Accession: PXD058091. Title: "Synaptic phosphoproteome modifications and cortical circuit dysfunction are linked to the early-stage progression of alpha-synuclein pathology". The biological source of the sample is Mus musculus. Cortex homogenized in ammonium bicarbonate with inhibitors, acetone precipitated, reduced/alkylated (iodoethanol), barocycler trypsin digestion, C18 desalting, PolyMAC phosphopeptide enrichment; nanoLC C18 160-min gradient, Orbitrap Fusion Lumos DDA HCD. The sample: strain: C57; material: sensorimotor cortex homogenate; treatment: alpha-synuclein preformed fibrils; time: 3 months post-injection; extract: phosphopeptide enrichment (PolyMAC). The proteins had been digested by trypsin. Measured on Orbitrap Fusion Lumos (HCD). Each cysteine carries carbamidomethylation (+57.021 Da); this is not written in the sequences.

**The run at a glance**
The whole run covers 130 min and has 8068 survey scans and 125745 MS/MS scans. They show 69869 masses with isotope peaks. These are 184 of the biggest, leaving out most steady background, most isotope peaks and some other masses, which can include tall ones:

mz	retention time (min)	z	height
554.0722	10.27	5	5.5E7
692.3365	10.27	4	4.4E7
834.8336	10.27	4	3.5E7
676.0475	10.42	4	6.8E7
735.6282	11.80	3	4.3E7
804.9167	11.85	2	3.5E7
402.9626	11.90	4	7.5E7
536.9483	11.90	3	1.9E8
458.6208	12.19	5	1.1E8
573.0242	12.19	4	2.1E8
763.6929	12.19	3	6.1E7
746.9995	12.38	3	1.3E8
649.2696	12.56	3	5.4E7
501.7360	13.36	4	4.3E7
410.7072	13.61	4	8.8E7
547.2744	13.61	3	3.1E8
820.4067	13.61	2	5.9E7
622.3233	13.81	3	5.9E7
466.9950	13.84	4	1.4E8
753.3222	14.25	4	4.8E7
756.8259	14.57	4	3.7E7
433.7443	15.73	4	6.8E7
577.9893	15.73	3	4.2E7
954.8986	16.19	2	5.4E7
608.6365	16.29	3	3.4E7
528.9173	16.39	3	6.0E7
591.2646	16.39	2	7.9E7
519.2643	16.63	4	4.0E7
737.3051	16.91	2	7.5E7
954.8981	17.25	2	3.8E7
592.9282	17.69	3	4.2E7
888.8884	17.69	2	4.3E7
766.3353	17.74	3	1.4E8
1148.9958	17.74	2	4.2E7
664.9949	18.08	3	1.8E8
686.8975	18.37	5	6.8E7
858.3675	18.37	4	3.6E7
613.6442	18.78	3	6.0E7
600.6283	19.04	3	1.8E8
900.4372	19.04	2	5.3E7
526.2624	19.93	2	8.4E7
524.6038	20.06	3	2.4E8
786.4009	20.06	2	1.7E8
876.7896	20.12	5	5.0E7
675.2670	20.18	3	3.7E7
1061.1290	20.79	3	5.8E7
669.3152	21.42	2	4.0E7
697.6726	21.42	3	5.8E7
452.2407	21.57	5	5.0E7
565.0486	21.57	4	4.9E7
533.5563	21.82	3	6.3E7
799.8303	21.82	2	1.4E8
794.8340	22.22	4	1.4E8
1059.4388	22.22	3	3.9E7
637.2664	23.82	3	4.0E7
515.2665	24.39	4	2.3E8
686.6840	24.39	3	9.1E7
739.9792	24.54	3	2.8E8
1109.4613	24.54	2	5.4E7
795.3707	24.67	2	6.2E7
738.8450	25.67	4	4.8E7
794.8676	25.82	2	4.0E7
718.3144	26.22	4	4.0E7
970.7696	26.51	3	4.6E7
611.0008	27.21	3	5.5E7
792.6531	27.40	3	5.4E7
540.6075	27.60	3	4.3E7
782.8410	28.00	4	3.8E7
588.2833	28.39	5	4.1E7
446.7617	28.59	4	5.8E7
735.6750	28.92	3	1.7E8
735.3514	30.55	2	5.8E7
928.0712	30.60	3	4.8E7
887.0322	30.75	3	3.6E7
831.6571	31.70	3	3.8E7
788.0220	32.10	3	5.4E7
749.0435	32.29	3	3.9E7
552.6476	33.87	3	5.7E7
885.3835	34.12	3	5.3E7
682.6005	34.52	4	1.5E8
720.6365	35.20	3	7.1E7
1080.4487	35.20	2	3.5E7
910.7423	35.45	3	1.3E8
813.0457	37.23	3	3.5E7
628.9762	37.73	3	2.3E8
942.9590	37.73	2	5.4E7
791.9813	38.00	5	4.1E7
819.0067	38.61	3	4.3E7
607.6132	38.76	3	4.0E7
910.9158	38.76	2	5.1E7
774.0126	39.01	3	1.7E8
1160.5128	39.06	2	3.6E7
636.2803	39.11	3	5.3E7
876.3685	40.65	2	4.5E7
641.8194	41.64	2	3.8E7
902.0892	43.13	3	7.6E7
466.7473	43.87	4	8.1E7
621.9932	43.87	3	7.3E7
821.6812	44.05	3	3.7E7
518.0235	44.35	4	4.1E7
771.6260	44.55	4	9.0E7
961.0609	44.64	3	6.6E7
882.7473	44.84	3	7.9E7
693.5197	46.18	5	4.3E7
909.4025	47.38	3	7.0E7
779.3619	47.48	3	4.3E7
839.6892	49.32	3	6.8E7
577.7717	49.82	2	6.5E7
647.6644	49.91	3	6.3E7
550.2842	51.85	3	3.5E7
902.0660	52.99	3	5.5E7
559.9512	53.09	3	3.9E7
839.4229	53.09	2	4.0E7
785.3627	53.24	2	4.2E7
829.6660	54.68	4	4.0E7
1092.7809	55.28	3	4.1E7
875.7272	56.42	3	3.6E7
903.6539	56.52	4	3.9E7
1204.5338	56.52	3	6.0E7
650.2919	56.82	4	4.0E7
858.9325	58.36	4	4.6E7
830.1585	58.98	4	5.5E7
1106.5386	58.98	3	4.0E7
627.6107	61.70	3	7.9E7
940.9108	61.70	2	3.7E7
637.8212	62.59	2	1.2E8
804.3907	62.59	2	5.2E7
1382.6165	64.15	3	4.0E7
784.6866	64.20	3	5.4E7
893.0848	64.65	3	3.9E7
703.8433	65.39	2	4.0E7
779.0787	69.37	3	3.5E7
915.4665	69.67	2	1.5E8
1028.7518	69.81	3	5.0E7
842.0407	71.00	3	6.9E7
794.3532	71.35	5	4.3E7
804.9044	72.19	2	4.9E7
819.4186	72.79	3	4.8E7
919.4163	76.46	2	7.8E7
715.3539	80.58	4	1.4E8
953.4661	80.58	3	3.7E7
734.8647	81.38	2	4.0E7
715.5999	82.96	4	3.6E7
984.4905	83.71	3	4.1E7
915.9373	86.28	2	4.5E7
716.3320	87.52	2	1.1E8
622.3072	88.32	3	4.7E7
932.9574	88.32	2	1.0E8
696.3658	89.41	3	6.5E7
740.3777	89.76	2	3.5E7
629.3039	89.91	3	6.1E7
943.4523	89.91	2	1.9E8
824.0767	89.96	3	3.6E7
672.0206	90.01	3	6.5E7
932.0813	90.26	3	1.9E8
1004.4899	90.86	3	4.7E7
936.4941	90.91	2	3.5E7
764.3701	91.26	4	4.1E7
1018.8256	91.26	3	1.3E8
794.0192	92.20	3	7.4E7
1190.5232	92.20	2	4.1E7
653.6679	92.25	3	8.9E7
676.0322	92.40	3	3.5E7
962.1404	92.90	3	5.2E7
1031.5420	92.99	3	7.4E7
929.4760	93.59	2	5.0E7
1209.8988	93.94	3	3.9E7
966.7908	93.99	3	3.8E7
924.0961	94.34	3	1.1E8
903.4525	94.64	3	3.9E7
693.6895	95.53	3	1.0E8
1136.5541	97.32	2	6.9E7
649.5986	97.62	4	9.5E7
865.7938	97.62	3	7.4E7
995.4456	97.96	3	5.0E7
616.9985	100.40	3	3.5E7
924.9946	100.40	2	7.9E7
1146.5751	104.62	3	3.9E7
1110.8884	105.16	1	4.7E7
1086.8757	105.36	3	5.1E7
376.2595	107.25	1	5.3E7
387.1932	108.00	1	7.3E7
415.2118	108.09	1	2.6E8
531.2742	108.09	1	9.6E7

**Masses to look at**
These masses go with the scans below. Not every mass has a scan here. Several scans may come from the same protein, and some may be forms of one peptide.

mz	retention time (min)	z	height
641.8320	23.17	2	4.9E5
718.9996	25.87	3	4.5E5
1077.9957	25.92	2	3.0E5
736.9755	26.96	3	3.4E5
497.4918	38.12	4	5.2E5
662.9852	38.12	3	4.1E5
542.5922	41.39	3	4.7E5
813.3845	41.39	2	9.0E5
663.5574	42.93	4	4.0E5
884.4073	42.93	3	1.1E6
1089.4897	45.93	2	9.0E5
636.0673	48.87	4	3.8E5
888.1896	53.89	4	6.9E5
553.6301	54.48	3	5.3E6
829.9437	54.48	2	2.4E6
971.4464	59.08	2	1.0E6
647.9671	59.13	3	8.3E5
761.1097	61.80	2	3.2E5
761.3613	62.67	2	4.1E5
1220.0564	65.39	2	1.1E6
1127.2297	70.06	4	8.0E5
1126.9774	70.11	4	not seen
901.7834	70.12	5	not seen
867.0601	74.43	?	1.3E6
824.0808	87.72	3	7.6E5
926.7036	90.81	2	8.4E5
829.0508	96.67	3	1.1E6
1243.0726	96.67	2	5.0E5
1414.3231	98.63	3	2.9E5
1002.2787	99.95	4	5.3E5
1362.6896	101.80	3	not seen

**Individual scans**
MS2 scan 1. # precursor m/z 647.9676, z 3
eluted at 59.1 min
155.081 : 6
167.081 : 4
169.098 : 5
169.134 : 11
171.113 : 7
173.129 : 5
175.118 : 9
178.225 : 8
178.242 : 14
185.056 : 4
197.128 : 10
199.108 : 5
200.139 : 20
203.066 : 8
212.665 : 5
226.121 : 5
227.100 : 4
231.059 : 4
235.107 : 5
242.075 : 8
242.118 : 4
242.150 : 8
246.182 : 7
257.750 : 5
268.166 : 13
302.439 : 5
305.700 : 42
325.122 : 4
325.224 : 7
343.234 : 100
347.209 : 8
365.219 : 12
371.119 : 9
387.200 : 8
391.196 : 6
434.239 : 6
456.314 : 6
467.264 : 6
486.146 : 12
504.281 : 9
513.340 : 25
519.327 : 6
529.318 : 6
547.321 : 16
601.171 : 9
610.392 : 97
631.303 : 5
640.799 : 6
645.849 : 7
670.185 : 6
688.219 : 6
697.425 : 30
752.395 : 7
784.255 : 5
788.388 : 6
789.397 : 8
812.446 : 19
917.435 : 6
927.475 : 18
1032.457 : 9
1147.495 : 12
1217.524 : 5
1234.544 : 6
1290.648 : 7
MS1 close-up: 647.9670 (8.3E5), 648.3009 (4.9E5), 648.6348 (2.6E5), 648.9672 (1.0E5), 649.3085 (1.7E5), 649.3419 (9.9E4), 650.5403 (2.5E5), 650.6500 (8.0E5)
Interpretation: AKFSIGS[+79.9663]DEDDSPGLPVK
Probability correct: 98%
Assignments: 246.182 = y2 +VK; 343.234 = y3 +P; 456.314 = y4 +L; 513.340 = y5 +G; 610.392 = y6 +P; 305.700 = y6++; 697.425 = y7 +S; 812.446 = y8 +D; 927.475 = y9 +D; 200.139 = b2 +AK; 347.209 = b3 +F; 434.239 = b4 +S; 547.321 = b5 +I; 325.224 = y3-H2O; 529.318 = b5-H2O; 788.388 = b8-H3PO4; 917.435 = b9-H3PO4; 1032.457 = b10-H3PO4; 1147.495 = b11-H3PO4; 519.327 = a5; 155.081 = PG internal; 169.134 = PV-CO internal; 171.113 = IG internal; 185.056 = DS-H2O internal; 197.128 = PV internal; 203.066 = DS internal; 231.059 = DD internal; 235.107 = FS internal; 268.166 = PGL internal; 365.219 = PGLP internal

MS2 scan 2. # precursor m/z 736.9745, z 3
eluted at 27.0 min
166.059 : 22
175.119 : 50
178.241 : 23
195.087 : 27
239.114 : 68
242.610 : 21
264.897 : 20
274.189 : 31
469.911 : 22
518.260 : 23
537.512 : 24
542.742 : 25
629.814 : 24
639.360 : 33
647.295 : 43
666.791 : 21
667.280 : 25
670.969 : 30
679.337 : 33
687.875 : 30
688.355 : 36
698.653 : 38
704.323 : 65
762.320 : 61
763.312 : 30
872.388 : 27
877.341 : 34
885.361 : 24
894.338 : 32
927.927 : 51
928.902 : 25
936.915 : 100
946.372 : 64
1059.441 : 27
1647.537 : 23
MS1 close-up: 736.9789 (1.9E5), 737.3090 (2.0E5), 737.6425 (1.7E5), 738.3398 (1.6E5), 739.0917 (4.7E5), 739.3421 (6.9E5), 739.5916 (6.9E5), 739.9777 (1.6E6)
Interpretation: THELRQGDN[+0.9840]IS[+79.9663]DDEDEVR
Probability correct: 65%
Alternative assignments: THELRQ[+0.9840]GDNIS[+79.9663]DDEDEVR [25%]
Assignments, assuming the first: 175.119 = y1 +R; 274.189 = y2 +V; 518.260 = y4 +DE; 647.295 = y5 +E; 762.320 = y6 +D; 877.341 = y7 +D; 239.114 = b2 +TH; 666.791 = b11++; 946.372 = y8-H3PO4; 1059.441 = y9-H3PO4; 872.388 = y15-H3PO4++; 936.915 = y16-H3PO4++; 704.323 = parent-H3PO4+++

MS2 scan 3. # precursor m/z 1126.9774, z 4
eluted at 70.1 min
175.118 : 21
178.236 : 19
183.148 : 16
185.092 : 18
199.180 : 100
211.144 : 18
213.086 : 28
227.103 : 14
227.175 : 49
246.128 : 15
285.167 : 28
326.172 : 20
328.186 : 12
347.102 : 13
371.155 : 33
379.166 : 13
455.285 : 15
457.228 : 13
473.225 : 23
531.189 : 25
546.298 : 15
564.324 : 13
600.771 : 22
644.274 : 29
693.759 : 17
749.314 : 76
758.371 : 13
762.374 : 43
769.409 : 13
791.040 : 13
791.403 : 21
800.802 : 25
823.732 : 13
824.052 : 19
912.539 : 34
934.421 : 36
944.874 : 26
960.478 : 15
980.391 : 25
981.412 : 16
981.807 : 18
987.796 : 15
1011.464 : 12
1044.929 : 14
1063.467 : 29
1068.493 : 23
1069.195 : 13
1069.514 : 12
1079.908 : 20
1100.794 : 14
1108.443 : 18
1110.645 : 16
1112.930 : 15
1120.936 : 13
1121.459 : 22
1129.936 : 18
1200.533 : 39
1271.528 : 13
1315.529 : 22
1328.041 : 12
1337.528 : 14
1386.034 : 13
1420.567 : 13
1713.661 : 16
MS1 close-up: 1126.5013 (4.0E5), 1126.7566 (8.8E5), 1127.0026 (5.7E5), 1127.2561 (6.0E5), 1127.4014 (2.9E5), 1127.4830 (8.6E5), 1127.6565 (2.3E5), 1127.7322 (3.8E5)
Interpretation: LILDVEKTPTPLMANDS[+79.9663]TETS[+79.9663]EAGEEEEDHEGDSENKER
Probability correct: 25%
Alternative assignments: LILDVEKTPTPLMANDS[+79.9663]TET[+79.9663]SEAGEEEEDHEGDSENKER [10%]; LILDVEKTPTPLMANDST[+79.9663]ETS[+79.9663]EAGEEEEDHEGDSENKER [10%]; LILDVEKTPT[+79.9663]PLMANDSTETS[+79.9663]EAGEEEEDHEGDSENKER [10%]; something else [45%]
Assignments, assuming the first: 175.118 = y1 +R; 546.298 = y4 +NKE; 762.374 = y6 +SE; 934.421 = y8 +GD; 1063.467 = y9 +E; 1200.533 = y10 +H; 600.771 = y10++; 944.874 = y16++; 980.391 = y17++ +A; 227.175 = b2 +LI; 455.285 = b4 +LD; 912.539 = b8; 1110.645 = b10 +PT; 1129.936 = y20-H3PO4++; 199.180 = a2; 328.186 = LDV internal; 457.228 = LDVE internal

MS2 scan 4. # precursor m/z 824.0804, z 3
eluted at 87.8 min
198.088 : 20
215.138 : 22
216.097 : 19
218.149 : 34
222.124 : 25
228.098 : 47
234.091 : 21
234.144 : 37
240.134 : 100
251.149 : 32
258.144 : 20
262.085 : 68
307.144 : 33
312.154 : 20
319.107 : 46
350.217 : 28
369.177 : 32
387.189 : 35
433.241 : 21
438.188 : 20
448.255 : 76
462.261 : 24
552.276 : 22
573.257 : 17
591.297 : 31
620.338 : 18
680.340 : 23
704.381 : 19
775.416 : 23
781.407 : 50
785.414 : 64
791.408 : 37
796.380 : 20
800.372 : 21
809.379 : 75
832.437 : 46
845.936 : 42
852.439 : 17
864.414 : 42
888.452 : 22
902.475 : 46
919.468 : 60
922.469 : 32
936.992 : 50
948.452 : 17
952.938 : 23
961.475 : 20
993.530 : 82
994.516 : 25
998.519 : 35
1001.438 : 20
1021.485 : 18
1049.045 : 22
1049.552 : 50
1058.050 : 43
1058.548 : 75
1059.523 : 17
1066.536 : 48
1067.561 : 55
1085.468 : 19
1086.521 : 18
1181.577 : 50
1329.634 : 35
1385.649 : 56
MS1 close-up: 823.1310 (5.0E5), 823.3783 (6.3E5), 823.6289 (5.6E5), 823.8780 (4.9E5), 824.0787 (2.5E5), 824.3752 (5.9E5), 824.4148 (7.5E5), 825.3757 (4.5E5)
Interpretation: EKELS[+79.9663]IELANIRDEVAFNTAK
Probability correct: 90%
Assignments: 218.149 = y2 +AK; 433.241 = y4 +NT; 781.407 = y14++; 845.936 = y15++ +E; 902.475 = y16++ +I; 258.144 = b2 +EK; 387.189 = b3 +E; 796.380 = b13++; 936.992 = y17-H3PO4++; 993.530 = y18-H3PO4++; 1058.050 = y19-H3PO4++; 240.134 = b2-H2O; 369.177 = b3-H2O; 791.408 = parent-H3PO4+++; 1058.548 = y19-H3PO4++ isotope
Apparently also in the isolation window: TCGFDFSGALEDISK (2+, m/z 823.88): 234.144 = y2; 262.085 = b2; 319.107 = b3; 591.297 = y5; 704.381 = y6; 775.416 = y7; 832.437 = y8; 919.468 = y9; 1066.536 = y10; 1385.649 = y13

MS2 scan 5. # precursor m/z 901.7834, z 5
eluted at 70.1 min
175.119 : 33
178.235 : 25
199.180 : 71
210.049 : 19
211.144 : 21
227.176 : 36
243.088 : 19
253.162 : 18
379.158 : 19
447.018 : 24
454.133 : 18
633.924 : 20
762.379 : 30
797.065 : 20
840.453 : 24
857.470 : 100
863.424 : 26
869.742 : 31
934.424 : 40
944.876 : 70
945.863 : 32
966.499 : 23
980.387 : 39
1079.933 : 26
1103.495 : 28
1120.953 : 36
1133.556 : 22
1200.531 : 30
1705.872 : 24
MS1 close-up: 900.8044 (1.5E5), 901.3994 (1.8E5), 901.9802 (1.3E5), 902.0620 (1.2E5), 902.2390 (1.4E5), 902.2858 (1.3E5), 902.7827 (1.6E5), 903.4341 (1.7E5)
Interpretation: LILDVEKT[+79.9663]PT[+79.9663]PLMANDSTETSEAGEEEEDHEGDSENKER
Probability correct: 15%
Alternative assignments: LILDVEKTPT[+79.9663]PLMANDS[+79.9663]TETSEAGEEEEDHEGDSENKER [5%]; LILDVEKT[+79.9663]PTPLMANDS[+79.9663]TETSEAGEEEEDHEGDSENKER [5%]; something else [75%]
Assignments, assuming the first: 175.119 = y1 +R; 762.379 = y6; 934.424 = y8 +GD; 1200.531 = y10 +HE; 944.876 = y16++; 980.387 = y17++ +A; 227.176 = b2 +LI; 1079.933 = y19-NH3++; 199.180 = a2; 211.144 = PL internal

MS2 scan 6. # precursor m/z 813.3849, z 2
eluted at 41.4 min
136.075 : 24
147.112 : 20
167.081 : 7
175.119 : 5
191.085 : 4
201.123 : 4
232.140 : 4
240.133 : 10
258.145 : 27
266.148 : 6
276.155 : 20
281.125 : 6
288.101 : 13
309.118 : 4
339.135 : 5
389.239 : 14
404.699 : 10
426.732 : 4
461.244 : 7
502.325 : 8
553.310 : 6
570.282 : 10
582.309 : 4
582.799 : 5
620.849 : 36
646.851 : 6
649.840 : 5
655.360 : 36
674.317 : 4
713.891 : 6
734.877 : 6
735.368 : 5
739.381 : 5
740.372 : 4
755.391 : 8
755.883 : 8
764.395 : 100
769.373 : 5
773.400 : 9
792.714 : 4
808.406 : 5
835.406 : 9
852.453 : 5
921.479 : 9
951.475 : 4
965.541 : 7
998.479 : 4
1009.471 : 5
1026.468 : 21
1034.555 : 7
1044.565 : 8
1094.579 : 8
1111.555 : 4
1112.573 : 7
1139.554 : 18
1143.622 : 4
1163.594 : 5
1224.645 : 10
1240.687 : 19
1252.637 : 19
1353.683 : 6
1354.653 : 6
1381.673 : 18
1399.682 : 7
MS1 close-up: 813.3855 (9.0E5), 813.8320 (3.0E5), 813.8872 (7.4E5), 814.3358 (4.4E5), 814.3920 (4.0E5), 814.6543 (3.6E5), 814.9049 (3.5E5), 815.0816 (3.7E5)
Interpretation: SMS[+79.9663]PVERQELLEK
Probability correct: 95%
Assignments: 147.112 = y1 +K; 276.155 = y2 +E; 389.239 = y3 +L; 502.325 = y4 +L; 1044.565 = y8; 1240.687 = y10 +PV; 620.849 = y10++; 258.145 = y2-H2O; 655.360 = y11-H3PO4++; 288.101 = b3-H3PO4; 1026.468 = b9-H3PO4; 1139.554 = b10-H3PO4; 570.282 = b10-H3PO4++; 1252.637 = b11-H3PO4; 1381.673 = b12-H3PO4; 191.085 = a2; 764.395 = parent-H3PO4++

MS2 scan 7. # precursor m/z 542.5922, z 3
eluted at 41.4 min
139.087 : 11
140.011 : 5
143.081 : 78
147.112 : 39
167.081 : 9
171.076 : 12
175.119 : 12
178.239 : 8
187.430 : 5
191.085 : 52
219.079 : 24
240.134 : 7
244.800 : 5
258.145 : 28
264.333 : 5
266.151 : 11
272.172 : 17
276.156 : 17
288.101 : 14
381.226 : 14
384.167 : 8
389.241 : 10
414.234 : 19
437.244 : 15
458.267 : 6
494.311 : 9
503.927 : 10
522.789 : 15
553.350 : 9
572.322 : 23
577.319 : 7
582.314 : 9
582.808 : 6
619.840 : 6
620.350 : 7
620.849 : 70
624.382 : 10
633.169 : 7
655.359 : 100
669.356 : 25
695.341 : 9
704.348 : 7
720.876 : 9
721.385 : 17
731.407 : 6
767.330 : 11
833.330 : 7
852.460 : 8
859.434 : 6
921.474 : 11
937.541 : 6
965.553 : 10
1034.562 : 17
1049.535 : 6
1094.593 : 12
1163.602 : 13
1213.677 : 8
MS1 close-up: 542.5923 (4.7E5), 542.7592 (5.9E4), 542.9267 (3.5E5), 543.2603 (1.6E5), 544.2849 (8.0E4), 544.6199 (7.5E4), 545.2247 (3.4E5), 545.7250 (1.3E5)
The same neutral mass as scan 6, at another charge and at about the same time. Shared peaks include that scan's y1, y2, y3 and y10++.
Interpretation: SMS[+79.9663]PVERQELLEK
Probability correct: 99%
Assignments: 147.112 = y1 +K; 276.156 = y2 +E; 389.241 = y3 +L; 458.267 = y7++; 522.789 = y8++ +E; 572.322 = y9++ +V; 620.849 = y10++ +P; 414.234 = y10+++; 704.348 = y11++ +S[+79.9663]; 219.079 = b2 +SM; 258.145 = y2-H2O; 655.359 = y11-H3PO4++; 695.341 = y11-H2O++; 720.876 = y12-H3PO4++; 288.101 = b3-H3PO4; 191.085 = a2

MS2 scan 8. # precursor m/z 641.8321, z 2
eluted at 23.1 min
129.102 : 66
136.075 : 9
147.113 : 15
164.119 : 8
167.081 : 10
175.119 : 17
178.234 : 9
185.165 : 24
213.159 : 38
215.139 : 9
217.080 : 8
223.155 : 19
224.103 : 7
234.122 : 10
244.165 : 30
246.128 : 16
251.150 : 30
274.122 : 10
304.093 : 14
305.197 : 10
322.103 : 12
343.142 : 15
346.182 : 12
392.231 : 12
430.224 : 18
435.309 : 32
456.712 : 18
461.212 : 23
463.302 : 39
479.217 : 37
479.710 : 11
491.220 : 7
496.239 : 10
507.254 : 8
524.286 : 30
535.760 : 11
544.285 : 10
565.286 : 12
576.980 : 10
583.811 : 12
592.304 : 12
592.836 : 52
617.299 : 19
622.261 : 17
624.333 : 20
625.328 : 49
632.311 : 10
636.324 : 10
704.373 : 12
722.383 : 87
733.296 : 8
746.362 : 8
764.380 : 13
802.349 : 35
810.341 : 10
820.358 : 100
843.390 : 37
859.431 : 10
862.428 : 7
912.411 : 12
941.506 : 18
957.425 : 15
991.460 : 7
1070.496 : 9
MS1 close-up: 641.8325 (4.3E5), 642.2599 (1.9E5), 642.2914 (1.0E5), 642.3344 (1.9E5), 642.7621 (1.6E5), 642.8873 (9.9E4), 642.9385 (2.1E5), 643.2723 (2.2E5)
Interpretation: VILHPTPNS[+79.9663]PK
Probability correct: 99%
Assignments: 147.113 = y1 +K; 244.165 = y2 +P; 622.261 = y5 +PNS[+79.9663]; 820.358 = y7 +PT; 957.425 = y8 +H; 479.217 = y8++; 1070.496 = y9 +L; 535.760 = y9++; 592.304 = y10++ +I; 213.159 = b2 +VI; 463.302 = b4 +LH; 129.102 = y1-H2O; 524.286 = y5-H3PO4; 625.328 = y6-H3PO4; 722.383 = y7-H3PO4; 802.349 = y7-H2O; 859.431 = y8-H3PO4; 430.224 = y8-H3PO4++; 941.506 = b9-H3PO4; 185.165 = a2; 435.309 = a4; 592.836 = parent-H3PO4++; 223.155 = LH-CO internal; 251.150 = LH internal

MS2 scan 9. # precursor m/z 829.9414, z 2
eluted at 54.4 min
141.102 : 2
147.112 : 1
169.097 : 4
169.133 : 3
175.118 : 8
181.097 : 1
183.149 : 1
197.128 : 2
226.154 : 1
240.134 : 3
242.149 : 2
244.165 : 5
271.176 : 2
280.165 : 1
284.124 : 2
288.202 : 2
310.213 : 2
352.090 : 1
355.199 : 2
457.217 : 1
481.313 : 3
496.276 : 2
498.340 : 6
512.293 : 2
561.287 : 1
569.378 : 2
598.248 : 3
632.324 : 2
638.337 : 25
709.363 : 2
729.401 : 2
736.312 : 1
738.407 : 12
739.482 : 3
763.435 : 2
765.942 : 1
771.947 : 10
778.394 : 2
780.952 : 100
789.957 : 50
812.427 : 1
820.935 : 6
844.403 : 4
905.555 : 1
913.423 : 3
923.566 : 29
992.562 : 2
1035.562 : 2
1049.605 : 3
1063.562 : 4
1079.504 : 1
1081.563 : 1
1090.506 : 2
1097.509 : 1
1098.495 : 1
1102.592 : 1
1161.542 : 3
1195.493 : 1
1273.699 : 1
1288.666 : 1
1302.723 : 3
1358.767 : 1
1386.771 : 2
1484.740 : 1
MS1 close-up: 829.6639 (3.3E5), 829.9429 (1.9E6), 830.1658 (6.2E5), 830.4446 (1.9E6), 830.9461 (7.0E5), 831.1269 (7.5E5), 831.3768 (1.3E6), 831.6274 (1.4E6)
Interpretation: IQGGRGS[+79.9663]PSGLAPILR
Probability correct: 99%
Assignments: 175.118 = y1 +R; 288.202 = y2 +L; 498.340 = y4 +PI; 569.378 = y5 +A; 739.482 = y7 +GL; 923.566 = y9 +PS; 709.363 = y14++; 242.149 = b2 +IQ; 512.293 = b5 +GGR; 736.312 = b7 +GS[+79.9663]; 1090.506 = b11; 1161.542 = b12 +A; 481.313 = y4-NH3; 905.555 = y9-H2O; 1049.605 = y11-H3PO4; 638.337 = b7-H3PO4; 1063.562 = b12-H3PO4; 1273.699 = b14-H3PO4; 1386.771 = b15-H3PO4; 271.176 = a3; 780.952 = parent-H3PO4++; 820.935 = parent-H2O++; 141.102 = AP-CO internal; 169.097 = AP internal; 352.090 = S[+79.9663]PS internal; 355.199 = PSGL internal

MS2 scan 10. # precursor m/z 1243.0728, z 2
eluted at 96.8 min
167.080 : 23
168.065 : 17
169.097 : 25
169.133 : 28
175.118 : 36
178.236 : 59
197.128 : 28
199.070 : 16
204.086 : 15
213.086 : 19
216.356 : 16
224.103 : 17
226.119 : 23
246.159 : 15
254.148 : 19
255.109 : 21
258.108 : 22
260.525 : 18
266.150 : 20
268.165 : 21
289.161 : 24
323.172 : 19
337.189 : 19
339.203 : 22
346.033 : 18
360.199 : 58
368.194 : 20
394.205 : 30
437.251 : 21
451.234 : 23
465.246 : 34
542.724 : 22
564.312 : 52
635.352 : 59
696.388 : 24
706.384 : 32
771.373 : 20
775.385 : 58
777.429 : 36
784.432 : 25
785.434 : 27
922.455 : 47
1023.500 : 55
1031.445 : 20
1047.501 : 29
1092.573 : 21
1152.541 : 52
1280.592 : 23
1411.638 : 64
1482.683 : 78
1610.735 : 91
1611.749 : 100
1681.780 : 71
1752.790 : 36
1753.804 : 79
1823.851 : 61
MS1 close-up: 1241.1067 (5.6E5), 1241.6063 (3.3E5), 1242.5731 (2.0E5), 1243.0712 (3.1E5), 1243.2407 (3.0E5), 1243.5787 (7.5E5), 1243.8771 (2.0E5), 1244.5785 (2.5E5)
Interpretation: GALGS[+79.9663]PVAAAGAAMQETFGCVVANR
Probability correct: 99%
Assignments: 175.118 = y1 +R; 289.161 = y2 +N; 360.199 = y3 +A; 775.385 = y7; 922.455 = y8 +F; 1023.500 = y9 +T; 1152.541 = y10 +E; 1280.592 = y11 +Q; 1411.638 = y12 +M; 1482.683 = y13 +A; 1610.735 = y15 +GA; 1681.780 = y16 +A; 1752.790 = y17 +A; 1823.851 = y18 +A; 368.194 = b5-H3PO4; 465.246 = b6-H3PO4; 564.312 = b7-H3PO4; 635.352 = b8-H3PO4; 706.384 = b9-H3PO4; 777.429 = b10-H3PO4; 169.133 = PV-CO internal; 197.128 = PV internal; 258.108 = QE internal; 268.165 = PVA internal; 339.203 = PVAA internal; 1611.749 = y15 isotope

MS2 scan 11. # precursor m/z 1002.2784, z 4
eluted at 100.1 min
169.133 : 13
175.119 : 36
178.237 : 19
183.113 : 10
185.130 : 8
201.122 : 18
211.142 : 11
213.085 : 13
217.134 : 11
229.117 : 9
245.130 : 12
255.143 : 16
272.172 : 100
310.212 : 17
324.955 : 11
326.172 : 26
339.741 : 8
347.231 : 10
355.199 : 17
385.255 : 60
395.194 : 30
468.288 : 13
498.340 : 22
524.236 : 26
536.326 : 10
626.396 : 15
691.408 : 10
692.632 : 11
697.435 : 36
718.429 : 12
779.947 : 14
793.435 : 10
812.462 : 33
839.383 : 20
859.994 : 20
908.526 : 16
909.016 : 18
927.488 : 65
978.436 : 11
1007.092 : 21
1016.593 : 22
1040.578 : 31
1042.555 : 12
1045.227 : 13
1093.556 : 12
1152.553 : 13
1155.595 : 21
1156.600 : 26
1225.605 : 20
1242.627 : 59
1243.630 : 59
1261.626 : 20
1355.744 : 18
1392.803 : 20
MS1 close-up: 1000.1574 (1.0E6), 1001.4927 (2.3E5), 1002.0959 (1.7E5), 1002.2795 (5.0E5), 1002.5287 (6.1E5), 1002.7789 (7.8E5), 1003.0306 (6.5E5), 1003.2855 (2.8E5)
Interpretation: SAPVLIHTSKPFLPDIVLT[+79.9663]PLSDELSDIDDAQILPR
Probability correct: 35%
Alternative assignments: SAPVLIHTS[+79.9663]KPFLPDIVLTPLSDELSDIDDAQILPR [30%]; SAPVLIHT[+79.9663]SKPFLPDIVLTPLSDELSDIDDAQILPR [10%]; SAPVLIHTSKPFLPDIVLTPLS[+79.9663]DELSDIDDAQILPR [10%]
Assignments, assuming the first: 175.119 = y1 +R; 272.172 = y2 +P; 385.255 = y3 +L; 498.340 = y4 +I; 626.396 = y5 +Q; 697.435 = y6 +A; 812.462 = y7 +D; 927.488 = y8 +D; 1040.578 = y9 +I; 1155.595 = y10 +D; 1242.627 = y11 +S; 355.199 = b4; 468.288 = b5 +L; 718.429 = b7 +IH; 908.526 = b17++; 255.143 = y2-NH3; 1225.605 = y11-NH3; 1016.593 = b10-H2O; 793.435 = b15-H2O++; 183.113 = LS-H2O internal; 201.122 = LS internal; 211.142 = LP internal; 213.085 = PD internal; 217.134 = PF-CO internal; 229.117 = DI internal; 245.130 = PF internal; 310.212 = PVL internal; 326.172 = LPD internal; 1156.600 = y10 isotope; 1243.630 = y11 isotope

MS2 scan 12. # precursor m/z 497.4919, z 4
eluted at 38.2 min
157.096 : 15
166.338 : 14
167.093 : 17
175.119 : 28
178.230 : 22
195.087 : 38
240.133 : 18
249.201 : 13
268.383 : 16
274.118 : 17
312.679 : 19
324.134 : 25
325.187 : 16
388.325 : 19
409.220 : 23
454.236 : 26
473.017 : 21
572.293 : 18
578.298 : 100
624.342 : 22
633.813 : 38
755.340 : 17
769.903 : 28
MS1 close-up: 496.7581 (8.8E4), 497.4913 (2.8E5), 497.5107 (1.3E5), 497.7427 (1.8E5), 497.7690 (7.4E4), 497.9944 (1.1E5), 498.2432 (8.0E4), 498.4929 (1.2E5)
Interpretation: GVGHEFQKVS[+79.9663]VDKSFSR
Probability correct: 85%
Alternative assignments: GVGHEFQKVSVDKS[+79.9663]FSR [5%]
Assignments, assuming the first: 175.119 = y1 +R; 409.220 = y3 +FS; 624.342 = y5 +KS; 312.679 = y5++; 157.096 = b2 +GV; 755.340 = b7; 454.236 = y8-H3PO4++; 769.903 = y13-H3PO4++

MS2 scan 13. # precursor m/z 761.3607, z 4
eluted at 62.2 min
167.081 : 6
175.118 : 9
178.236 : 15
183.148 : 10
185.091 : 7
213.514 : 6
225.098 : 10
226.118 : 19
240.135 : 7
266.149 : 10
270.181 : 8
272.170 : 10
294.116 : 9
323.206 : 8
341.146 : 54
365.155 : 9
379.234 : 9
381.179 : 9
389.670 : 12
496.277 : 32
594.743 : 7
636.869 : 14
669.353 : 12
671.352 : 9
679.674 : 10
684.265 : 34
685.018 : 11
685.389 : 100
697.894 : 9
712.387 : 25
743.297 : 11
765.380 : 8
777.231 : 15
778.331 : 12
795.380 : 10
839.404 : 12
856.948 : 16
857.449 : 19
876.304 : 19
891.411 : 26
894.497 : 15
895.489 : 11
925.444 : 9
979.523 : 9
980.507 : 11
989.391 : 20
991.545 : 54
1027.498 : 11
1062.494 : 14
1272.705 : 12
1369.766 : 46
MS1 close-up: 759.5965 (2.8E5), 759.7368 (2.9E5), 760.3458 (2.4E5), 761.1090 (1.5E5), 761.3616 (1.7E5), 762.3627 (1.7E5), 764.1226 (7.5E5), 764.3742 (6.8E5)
Interpretation: SHS[+79.9663]APGCVLPQDPMDPPALPPKPYHPR via the M+1 peak
Probability correct: 80%
Alternative assignments: S[+79.9663]HSAPGCVLPQDPMDPPALPPKPYHPR via the M+1 peak [15%]
Assignments, assuming the first: 175.118 = y1 +R; 272.170 = y2 +P; 669.353 = y5 +PYH; 894.497 = y7 +PK; 991.545 = y8 +P; 496.277 = y8++; 1272.705 = y11 +PAL; 636.869 = y11++; 1369.766 = y12 +P; 685.389 = y12++; 856.948 = y15++ +PMD; 685.018 = y18+++ +PQD; 225.098 = b2 +SH; 777.231 = b7; 876.304 = b8 +V; 989.391 = b9 +L; 294.116 = b3-H3PO4; 365.155 = b4-H3PO4; 778.331 = b8-H3PO4; 389.670 = b8-H3PO4++; 891.411 = b9-H3PO4; 226.118 = PQ internal; 266.149 = PPA internal; 323.206 = PPK internal; 341.146 = PQD internal; 379.234 = PPAL internal; 381.179 = DPPA internal; 684.265 = PQDPMD internal; 857.449 = y15++ isotope

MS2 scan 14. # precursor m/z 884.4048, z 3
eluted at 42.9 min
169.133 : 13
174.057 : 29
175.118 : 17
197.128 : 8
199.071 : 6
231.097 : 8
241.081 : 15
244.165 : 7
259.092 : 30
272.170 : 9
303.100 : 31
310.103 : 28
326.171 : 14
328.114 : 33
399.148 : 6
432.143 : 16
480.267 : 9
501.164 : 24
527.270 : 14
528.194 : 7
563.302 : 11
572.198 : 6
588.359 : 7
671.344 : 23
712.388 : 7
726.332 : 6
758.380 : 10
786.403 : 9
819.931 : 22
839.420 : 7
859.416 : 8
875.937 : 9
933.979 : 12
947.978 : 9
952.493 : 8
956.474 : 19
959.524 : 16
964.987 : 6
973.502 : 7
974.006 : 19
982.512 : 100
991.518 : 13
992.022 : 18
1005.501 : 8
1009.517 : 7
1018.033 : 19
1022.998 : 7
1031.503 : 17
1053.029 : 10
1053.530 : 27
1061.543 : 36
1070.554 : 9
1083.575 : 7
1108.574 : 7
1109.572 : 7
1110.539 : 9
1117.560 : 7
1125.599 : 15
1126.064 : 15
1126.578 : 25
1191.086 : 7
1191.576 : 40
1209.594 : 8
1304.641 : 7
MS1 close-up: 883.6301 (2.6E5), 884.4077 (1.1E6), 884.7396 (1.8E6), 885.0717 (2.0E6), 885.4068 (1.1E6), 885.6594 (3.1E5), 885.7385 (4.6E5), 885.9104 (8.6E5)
Interpretation: [+42.0106]-MEESAPVESQGQLPS[+79.9663]PHHGSLRR
Probability correct: 99%
Assignments: 175.118 = y1 +R; 588.359 = y5; 959.524 = y8 +PHH; 480.267 = y8++; 1031.503 = y18++; 1110.539 = y20++ +SA; 174.057 = b1 +[+42.0106]-M; 303.100 = b2 +E; 432.143 = b3 +E; 1125.599 = y10-H3PO4; 563.302 = y10-H3PO4++; 712.388 = y13-H3PO4++; 819.931 = y15-H3PO4++; 933.979 = y17-H3PO4++; 982.512 = y18-H3PO4++; 1022.998 = y18-NH3++; 1018.033 = y19-H3PO4++; 1061.543 = y20-H3PO4++; 1126.064 = y21-H3PO4++; 501.164 = b4-H2O; 572.198 = b5-H2O; 169.133 = PV-CO internal; 197.128 = PV internal; 231.097 = EE-CO internal; 241.081 = EE-H2O internal; 259.092 = EE internal; 326.171 = PVE internal

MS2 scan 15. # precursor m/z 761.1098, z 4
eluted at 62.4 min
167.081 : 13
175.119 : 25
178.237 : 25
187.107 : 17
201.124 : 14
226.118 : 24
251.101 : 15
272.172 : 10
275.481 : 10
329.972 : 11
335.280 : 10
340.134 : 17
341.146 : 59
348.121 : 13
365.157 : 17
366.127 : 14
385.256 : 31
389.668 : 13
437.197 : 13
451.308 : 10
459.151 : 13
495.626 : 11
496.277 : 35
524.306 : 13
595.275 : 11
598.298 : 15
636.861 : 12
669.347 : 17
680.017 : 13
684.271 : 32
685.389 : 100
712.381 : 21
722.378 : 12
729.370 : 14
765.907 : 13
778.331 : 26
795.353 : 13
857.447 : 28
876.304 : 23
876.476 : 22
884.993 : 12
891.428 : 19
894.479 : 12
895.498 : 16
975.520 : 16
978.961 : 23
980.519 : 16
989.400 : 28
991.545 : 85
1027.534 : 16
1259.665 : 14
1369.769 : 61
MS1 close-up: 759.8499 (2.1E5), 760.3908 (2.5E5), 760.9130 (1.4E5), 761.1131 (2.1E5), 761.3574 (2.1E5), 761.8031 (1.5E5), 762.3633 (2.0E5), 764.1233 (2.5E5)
Interpretation: S[+79.9663]HSAPGCVLPQDPMDPPALPPKPYHPR
Probability correct: 75%
Alternative assignments: SHS[+79.9663]APGCVLPQDPMDPPALPPKPYHPR [15%]
Assignments, assuming the first: 175.119 = y1 +R; 272.172 = y2 +P; 669.347 = y5 +PYH; 991.545 = y8 +PPK; 496.277 = y8++; 636.861 = y11++ +PAL; 1369.769 = y12 +P; 685.389 = y12++; 876.304 = b8; 989.400 = b9 +L; 365.157 = b4-H3PO4; 340.134 = b7-H3PO4++; 778.331 = b8-H3PO4; 389.668 = b8-H3PO4++; 226.118 = PQ internal; 341.146 = PQD internal; 459.151 = DPMD internal

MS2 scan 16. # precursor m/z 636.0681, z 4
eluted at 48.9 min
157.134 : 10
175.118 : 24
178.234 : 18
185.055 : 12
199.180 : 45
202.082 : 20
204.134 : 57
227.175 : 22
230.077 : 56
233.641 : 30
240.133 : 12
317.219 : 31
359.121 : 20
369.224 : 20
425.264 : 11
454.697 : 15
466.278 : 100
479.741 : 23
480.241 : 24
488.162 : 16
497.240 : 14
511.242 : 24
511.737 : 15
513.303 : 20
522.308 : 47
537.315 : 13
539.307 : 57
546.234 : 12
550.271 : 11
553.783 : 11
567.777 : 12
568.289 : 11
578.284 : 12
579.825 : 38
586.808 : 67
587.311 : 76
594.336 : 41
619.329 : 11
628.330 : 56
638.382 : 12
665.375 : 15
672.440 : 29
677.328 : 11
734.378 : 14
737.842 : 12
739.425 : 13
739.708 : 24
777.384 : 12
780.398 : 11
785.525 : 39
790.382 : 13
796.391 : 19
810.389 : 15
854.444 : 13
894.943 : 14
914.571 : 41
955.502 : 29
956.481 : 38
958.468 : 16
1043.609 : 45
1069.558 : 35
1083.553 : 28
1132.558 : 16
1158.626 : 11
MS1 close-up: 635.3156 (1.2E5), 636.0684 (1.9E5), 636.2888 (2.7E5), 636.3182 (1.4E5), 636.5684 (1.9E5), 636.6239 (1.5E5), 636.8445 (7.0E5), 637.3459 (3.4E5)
Interpretation: ILATEDRS[+79.9663]EHLIQTDTVNLHR
Probability correct: 55%
Alternative assignments: ILAT[+79.9663]EDRSEHLIQTDTVNLHR [40%]
Assignments, assuming the first: 175.118 = y1 +R; 425.264 = y3 +LH; 539.307 = y4 +N; 638.382 = y5 +V; 739.425 = y6 +T; 854.444 = y7 +D; 955.502 = y8 +T; 1083.553 = y9 +Q; 227.175 = b2 +IL; 567.777 = b10-H3PO4++; 199.180 = a2

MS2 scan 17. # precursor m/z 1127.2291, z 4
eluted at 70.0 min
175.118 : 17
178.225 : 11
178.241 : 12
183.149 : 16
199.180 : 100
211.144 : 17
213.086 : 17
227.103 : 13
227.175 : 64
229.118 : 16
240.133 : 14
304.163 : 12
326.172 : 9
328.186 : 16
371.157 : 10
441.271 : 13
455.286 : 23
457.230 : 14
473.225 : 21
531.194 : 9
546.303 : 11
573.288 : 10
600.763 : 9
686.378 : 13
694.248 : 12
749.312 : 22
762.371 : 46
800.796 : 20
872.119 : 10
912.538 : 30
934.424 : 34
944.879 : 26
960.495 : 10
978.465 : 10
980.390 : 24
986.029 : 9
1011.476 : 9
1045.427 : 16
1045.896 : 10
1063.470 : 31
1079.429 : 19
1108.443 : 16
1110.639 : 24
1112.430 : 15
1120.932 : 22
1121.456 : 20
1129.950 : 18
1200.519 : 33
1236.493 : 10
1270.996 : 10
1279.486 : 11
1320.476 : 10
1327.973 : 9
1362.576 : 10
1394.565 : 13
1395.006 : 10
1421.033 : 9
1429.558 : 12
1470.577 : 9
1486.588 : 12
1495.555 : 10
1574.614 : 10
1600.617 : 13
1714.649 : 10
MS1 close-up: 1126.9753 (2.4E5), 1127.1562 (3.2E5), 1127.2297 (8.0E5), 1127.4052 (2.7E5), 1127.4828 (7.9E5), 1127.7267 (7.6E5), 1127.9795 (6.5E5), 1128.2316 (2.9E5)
Interpretation: LILDVEKTPTPLMANDS[+79.9663]TETS[+79.9663]EAGEEEEDHEGDSENKER via the M+1 peak
Probability correct: 40%
Alternative assignments: LILDVEKTPT[+79.9663]PLMANDSTETS[+79.9663]EAGEEEEDHEGDSENKER via the M+1 peak [15%]; LILDVEKTPTPLMANDST[+79.9663]ETS[+79.9663]EAGEEEEDHEGDSENKER via the M+1 peak [15%]; LILDVEKTPTPLMANDS[+79.9663]TET[+79.9663]SEAGEEEEDHEGDSENKER via the M+1 peak [5%]; something else [25%]
Assignments, assuming the first: 175.118 = y1 +R; 304.163 = y2 +E; 546.303 = y4 +NK; 762.371 = y6 +SE; 934.424 = y8 +GD; 1063.470 = y9 +E; 1200.519 = y10 +H; 600.763 = y10++; 944.879 = y16++; 980.390 = y17++ +A; 227.175 = b2 +LI; 455.286 = b4 +LD; 912.538 = b8; 1110.639 = b10 +PT; 1079.429 = y19-H3PO4++; 1129.950 = y20-H3PO4++; 1600.617 = y28-H3PO4++; 199.180 = a2; 183.149 = PL-CO internal; 211.144 = PL internal; 229.118 = LD internal; 328.186 = LDV internal; 441.271 = ILDV internal; 457.230 = LDVE internal

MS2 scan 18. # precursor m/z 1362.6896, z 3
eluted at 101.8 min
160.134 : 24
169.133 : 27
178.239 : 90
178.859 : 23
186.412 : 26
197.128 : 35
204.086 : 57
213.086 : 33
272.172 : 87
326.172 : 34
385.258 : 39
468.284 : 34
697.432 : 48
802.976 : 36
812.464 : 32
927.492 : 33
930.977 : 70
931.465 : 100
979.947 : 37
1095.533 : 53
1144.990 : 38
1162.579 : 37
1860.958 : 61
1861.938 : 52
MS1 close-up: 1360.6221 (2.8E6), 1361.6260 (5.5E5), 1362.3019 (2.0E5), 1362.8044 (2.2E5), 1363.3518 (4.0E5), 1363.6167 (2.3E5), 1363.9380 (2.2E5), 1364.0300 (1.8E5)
Interpretation: SAPVLIHTSKPFLPDIVLTPLS[+79.9663]DELS[+79.9663]DIDDAQILPR
Probability correct: 15%
Alternative assignments: SAPVLIHTSKPFLPDIVLT[+79.9663]PLSDELS[+79.9663]DIDDAQILPR [10%]; SAPVLIHTS[+79.9663]KPFLPDIVLT[+79.9663]PLSDELSDIDDAQILPR [5%]; SAPVLIHTS[+79.9663]KPFLPDIVLTPLSDELS[+79.9663]DIDDAQILPR [5%]; something else [65%]
Assignments, assuming the first: 272.172 = y2 +PR; 385.258 = y3 +L; 697.432 = y6 +AQI; 812.464 = y7 +D; 927.492 = y8 +D; 468.284 = b5; 979.947 = y17-H3PO4++; 326.172 = LPD internal

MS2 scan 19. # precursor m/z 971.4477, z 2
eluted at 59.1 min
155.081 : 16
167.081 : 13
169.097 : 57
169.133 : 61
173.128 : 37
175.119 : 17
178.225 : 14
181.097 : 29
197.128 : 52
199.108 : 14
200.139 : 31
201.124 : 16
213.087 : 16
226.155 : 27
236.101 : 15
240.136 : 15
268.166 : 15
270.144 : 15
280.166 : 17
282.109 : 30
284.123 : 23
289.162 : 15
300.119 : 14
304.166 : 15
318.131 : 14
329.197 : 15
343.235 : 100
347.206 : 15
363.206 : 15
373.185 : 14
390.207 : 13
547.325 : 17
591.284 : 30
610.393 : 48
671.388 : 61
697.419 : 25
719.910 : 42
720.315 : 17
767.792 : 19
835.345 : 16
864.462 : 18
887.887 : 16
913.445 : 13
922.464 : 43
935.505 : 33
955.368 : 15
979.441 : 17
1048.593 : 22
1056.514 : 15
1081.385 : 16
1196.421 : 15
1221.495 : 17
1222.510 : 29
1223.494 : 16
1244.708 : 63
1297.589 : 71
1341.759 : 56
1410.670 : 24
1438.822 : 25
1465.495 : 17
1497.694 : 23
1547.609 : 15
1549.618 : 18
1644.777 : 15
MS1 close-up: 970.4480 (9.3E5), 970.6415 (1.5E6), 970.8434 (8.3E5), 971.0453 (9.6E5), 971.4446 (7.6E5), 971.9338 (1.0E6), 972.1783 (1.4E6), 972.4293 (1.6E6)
Same neutral mass as scan 1, in a different charge state and at about the same time. Recurring here: scan 1's b2, b3, b5, y3, y6 and y7.
Interpretation: AKFSIGS[+79.9663]DEDDSPGLPVK
Probability correct: 90%
Assignments: 343.235 = y3 +PVK; 610.393 = y6 +PGL; 697.419 = y7 +S; 1056.514 = y10 +EDD; 200.139 = b2 +AK; 347.206 = b3 +F; 547.325 = b5 +SI; 1297.589 = y13-H3PO4; 1410.670 = y14-H3PO4; 1497.694 = y15-H3PO4; 1644.777 = y16-H3PO4; 329.197 = b3-H2O; 922.464 = parent-H3PO4++; 268.166 = PGL internal; 282.109 = DSP-H2O internal; 300.119 = DSP internal

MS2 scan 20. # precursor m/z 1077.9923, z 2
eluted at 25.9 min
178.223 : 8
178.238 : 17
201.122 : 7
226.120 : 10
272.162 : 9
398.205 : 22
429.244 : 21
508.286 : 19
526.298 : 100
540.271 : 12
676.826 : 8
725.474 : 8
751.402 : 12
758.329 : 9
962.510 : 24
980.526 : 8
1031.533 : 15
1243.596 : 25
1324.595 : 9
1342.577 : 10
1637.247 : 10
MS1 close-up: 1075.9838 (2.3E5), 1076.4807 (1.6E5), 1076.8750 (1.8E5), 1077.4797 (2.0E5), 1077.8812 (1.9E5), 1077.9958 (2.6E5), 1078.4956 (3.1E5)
Interpretation: SLAASGAQQPDS[+79.9663]PGGPQPPGQK
Probability correct: 90%
Assignments: 429.244 = y4; 526.298 = y5 +P; 751.402 = y7 +PQ; 962.510 = y10 +PGG; 201.122 = b2 +SL; 272.162 = b3 +A; 1031.533 = y11-H3PO4; 1243.596 = y13-H3PO4; 540.271 = b7-H2O; 226.120 = QP internal

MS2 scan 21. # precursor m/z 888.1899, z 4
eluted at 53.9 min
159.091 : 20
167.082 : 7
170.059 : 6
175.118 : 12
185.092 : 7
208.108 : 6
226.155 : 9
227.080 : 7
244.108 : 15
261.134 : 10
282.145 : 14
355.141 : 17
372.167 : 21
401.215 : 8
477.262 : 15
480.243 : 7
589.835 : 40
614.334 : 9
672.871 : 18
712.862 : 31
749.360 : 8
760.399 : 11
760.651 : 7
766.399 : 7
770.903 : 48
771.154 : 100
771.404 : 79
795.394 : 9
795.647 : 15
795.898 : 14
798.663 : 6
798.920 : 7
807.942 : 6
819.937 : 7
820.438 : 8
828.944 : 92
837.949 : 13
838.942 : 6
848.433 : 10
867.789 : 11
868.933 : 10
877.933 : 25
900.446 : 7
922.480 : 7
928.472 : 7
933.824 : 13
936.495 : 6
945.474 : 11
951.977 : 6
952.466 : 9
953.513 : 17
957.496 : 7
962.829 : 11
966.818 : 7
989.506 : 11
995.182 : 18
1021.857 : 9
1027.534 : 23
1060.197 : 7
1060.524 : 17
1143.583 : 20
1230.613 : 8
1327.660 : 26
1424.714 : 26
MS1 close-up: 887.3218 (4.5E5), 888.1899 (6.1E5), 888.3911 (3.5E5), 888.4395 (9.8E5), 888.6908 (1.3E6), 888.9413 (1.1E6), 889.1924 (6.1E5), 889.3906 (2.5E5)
Interpretation: WGQPPSPTPVPRPPDADPNTPS[+79.9663]PKPLEGRPER
Probability correct: 85%
Alternative assignments: something else [15%]
Assignments: 175.118 = y1 +R; 401.215 = y3 +PE; 614.334 = y5 +GR; 953.513 = y8 +PLE; 477.262 = y8++; 589.835 = y10++ +PK; 877.933 = y15++; 900.446 = y24+++; 1060.197 = y29+++; 795.394 = y29++++; 244.108 = b2 +WG; 372.167 = b3 +Q; 936.495 = y8-NH3; 1327.660 = y11-H2O; 1424.714 = y12-H2O; 672.871 = y12-H3PO4++; 712.862 = y12-H2O++; 828.944 = y15-H3PO4++; 868.933 = y15-H2O++; 355.141 = b3-NH3; 167.082 = PS-H2O internal; 185.092 = PS internal; 226.155 = PK internal; 282.145 = PPS internal; 480.243 = PPSPT internal; 159.091 = W immonium; 795.647 = y29++++ isotope; 795.898 = y29++++ 2nd isotope; 1060.524 = y29+++ isotope

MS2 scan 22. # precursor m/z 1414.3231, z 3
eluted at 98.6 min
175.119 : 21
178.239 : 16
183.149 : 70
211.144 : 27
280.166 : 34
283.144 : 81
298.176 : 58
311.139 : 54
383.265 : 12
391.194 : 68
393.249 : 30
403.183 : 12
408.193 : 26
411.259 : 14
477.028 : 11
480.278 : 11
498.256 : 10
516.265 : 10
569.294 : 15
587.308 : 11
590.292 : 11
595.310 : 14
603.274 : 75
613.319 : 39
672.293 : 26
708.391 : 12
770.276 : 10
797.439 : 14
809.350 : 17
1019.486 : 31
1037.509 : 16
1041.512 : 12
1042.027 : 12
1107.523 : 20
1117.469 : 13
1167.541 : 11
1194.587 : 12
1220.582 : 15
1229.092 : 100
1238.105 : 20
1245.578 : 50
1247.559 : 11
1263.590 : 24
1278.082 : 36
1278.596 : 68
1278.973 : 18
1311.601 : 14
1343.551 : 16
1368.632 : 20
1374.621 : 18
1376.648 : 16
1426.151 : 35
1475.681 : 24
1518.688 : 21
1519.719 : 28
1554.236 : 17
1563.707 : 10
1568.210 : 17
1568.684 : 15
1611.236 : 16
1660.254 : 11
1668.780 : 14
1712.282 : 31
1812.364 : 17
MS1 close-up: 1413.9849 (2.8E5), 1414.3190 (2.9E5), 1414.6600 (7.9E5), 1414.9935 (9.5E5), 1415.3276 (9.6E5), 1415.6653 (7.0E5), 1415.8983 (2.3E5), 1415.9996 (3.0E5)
Interpretation: YFPISLSDLASVDYDPFMHLESLKEPEPLHS[+79.9663]PDSER
Probability correct: 90%
Assignments: 175.119 = y1 +R; 391.194 = y3 +SE; 603.274 = y5 +PD; 770.276 = y6 +S[+79.9663]; 1117.469 = y9 +PLH; 1343.551 = y11 +PE; 672.293 = y11++; 1278.082 = y21++; 1278.596 = y33+++; 311.139 = b2 +YF; 408.193 = b3 +P; 1194.587 = b11; 809.350 = y7-H3PO4; 1019.486 = y9-H3PO4; 1245.578 = y11-H3PO4; 1374.621 = y12-H3PO4; 1041.512 = y18-H3PO4++; 1229.092 = y21-H3PO4++; 1518.688 = y26-H3PO4++; 590.292 = b5-H2O; 1668.780 = b15-H2O; 1376.648 = b24-NH3++; 1554.236 = b27-NH3++; 283.144 = a2; 183.149 = PI-CO internal; 211.144 = PI internal; 280.166 = PIS-H2O internal; 298.176 = PIS internal; 403.183 = SLSD internal; 411.259 = PISL internal; 613.319 = PISLSD internal

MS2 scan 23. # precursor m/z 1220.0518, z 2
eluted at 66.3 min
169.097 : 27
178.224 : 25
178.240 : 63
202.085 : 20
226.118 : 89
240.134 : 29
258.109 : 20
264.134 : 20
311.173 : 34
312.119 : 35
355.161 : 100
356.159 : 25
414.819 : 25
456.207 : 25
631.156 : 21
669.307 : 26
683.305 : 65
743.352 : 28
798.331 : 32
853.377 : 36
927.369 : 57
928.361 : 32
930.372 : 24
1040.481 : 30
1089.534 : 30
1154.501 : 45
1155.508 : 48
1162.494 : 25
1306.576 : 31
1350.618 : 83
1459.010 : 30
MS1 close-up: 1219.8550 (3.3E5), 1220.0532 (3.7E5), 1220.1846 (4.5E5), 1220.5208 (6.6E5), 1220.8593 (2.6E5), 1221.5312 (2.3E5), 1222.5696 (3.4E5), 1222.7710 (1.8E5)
Interpretation: APGERPEMAGATRMMSSEEVM[+15.9949]R
Probability correct: 30%
Alternative assignments: APGERPEM[+15.9949]AGATRMMSSEEVMR [10%]; APGERPEMAGATRM[+15.9949]MSSEEVMR [10%]; APGERPEMAGATRMM[+15.9949]SSEEVMR [10%]; something else [40%]
Assignments, assuming the first: 853.377 = y7; 169.097 = b2 +AP; 226.118 = b3 +G; 355.161 = b4 +E

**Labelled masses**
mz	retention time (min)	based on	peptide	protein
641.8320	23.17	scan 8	VILHPTPNS[+79.9663]PK	Cadps
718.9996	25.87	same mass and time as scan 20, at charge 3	SLAASGAQQPDS[+79.9663]PGGPQPPGQK	Habp4
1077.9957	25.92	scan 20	SLAASGAQQPDS[+79.9663]PGGPQPPGQK	Habp4
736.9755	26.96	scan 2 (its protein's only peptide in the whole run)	THELRQGDN[+0.9840]IS[+79.9663]DDEDEVR (uncertain)	Stx4 (rests on one peptide)
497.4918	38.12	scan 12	GVGHEFQKVS[+79.9663]VDKSFSR (site uncertain)	Ralgapa1
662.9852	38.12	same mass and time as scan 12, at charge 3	GVGHEFQKVS[+79.9663]VDKSFSR (site uncertain)	Ralgapa1
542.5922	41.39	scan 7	SMS[+79.9663]PVERQELLEK	Mtus2
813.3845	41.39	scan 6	SMS[+79.9663]PVERQELLEK	Mtus2
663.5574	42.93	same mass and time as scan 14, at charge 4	[+42.0106]-MEESAPVESQGQLPS[+79.9663]PHHGSLRR	Tmem169
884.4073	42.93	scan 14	[+42.0106]-MEESAPVESQGQLPS[+79.9663]PHHGSLRR	Tmem169
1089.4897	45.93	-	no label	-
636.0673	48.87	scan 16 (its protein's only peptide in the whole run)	ILATEDRS[+79.9663]EHLIQTDTVNLHR (site uncertain)	Rab9a (rests on one peptide)
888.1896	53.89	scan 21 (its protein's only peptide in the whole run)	WGQPPSPTPVPRPPDADPNTPS[+79.9663]PKPLEGRPER	Chd4 (rests on one peptide)
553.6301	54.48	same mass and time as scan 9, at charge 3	IQGGRGS[+79.9663]PSGLAPILR	Slc4a3
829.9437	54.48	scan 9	IQGGRGS[+79.9663]PSGLAPILR	Slc4a3
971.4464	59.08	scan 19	AKFSIGS[+79.9663]DEDDSPGLPVK	Slc4a3
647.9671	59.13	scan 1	AKFSIGS[+79.9663]DEDDSPGLPVK	Slc4a3
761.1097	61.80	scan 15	S[+79.9663]HSAPGCVLPQDPMDPPALPPKPYHPR (site uncertain)	Dock3
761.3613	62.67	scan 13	SHS[+79.9663]APGCVLPQDPMDPPALPPKPYHPR via the M+1 peak (site uncertain)	Dock3
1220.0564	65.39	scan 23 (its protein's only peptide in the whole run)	APGERPEMAGATRMMSSEEVM[+15.9949]R (only a guess)	Zbtb32, if the peptide is right (rests on one peptide)
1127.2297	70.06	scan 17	LILDVEKTPTPLMANDS[+79.9663]TETS[+79.9663]EAGEEEEDHEGDSENKER via the M+1 peak (only a guess)	Vat1l, if the peptide is right
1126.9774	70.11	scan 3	LILDVEKTPTPLMANDS[+79.9663]TETS[+79.9663]EAGEEEEDHEGDSENKER (only a guess)	Vat1l, if the peptide is right
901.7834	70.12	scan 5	LILDVEKT[+79.9663]PT[+79.9663]PLMANDSTETSEAGEEEEDHEGDSENKER (only a guess)	Vat1l, if the peptide is right
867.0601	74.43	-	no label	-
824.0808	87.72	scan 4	EKELS[+79.9663]IELANIRDEVAFNTAK	Mtus2
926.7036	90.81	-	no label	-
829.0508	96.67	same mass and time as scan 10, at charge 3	GALGS[+79.9663]PVAAAGAAMQETFGCVVANR	Habp4
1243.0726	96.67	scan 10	GALGS[+79.9663]PVAAAGAAMQETFGCVVANR	Habp4
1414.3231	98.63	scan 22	YFPISLSDLASVDYDPFMHLESLKEPEPLHS[+79.9663]PDSER	Ralgapa1
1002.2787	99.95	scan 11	SAPVLIHTSKPFLPDIVLT[+79.9663]PLSDELSDIDDAQILPR (site uncertain)	Ralgapa1
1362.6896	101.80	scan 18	SAPVLIHTSKPFLPDIVLTPLS[+79.9663]DELS[+79.9663]DIDDAQILPR (only a guess)	Ralgapa1, if the peptide is right

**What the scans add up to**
- Scans 1, 9 and 19: 2 peptides of Anion exchange protein 3 (Slc4a3, P16283). These scans cover residues 164-181 and 290-305 of its 1227 residues.
- Scans 4, 6 and 7: 2 peptides of Microtubule-associated tumor suppressor candidate 2 homolog (Mtus2, Q3UHD3). These scans cover residues 330-342 and 1031-1051 of its 1353 residues.
- Scans 10 and 20: 2 peptides of Intracellular hyaluronan-binding protein 4 (Habp4, Q9JKS5). These scans cover residues 3-27 and 97-118 of its 411 residues.
- Scans 11, 12 and 22: 3 peptides of Garnl1 protein (Ralgapa1, B7ZNA3). These scans cover residues 701-717, 776-811 and 1494-1529 of its 2082 residues. Scan 18 may belong here too.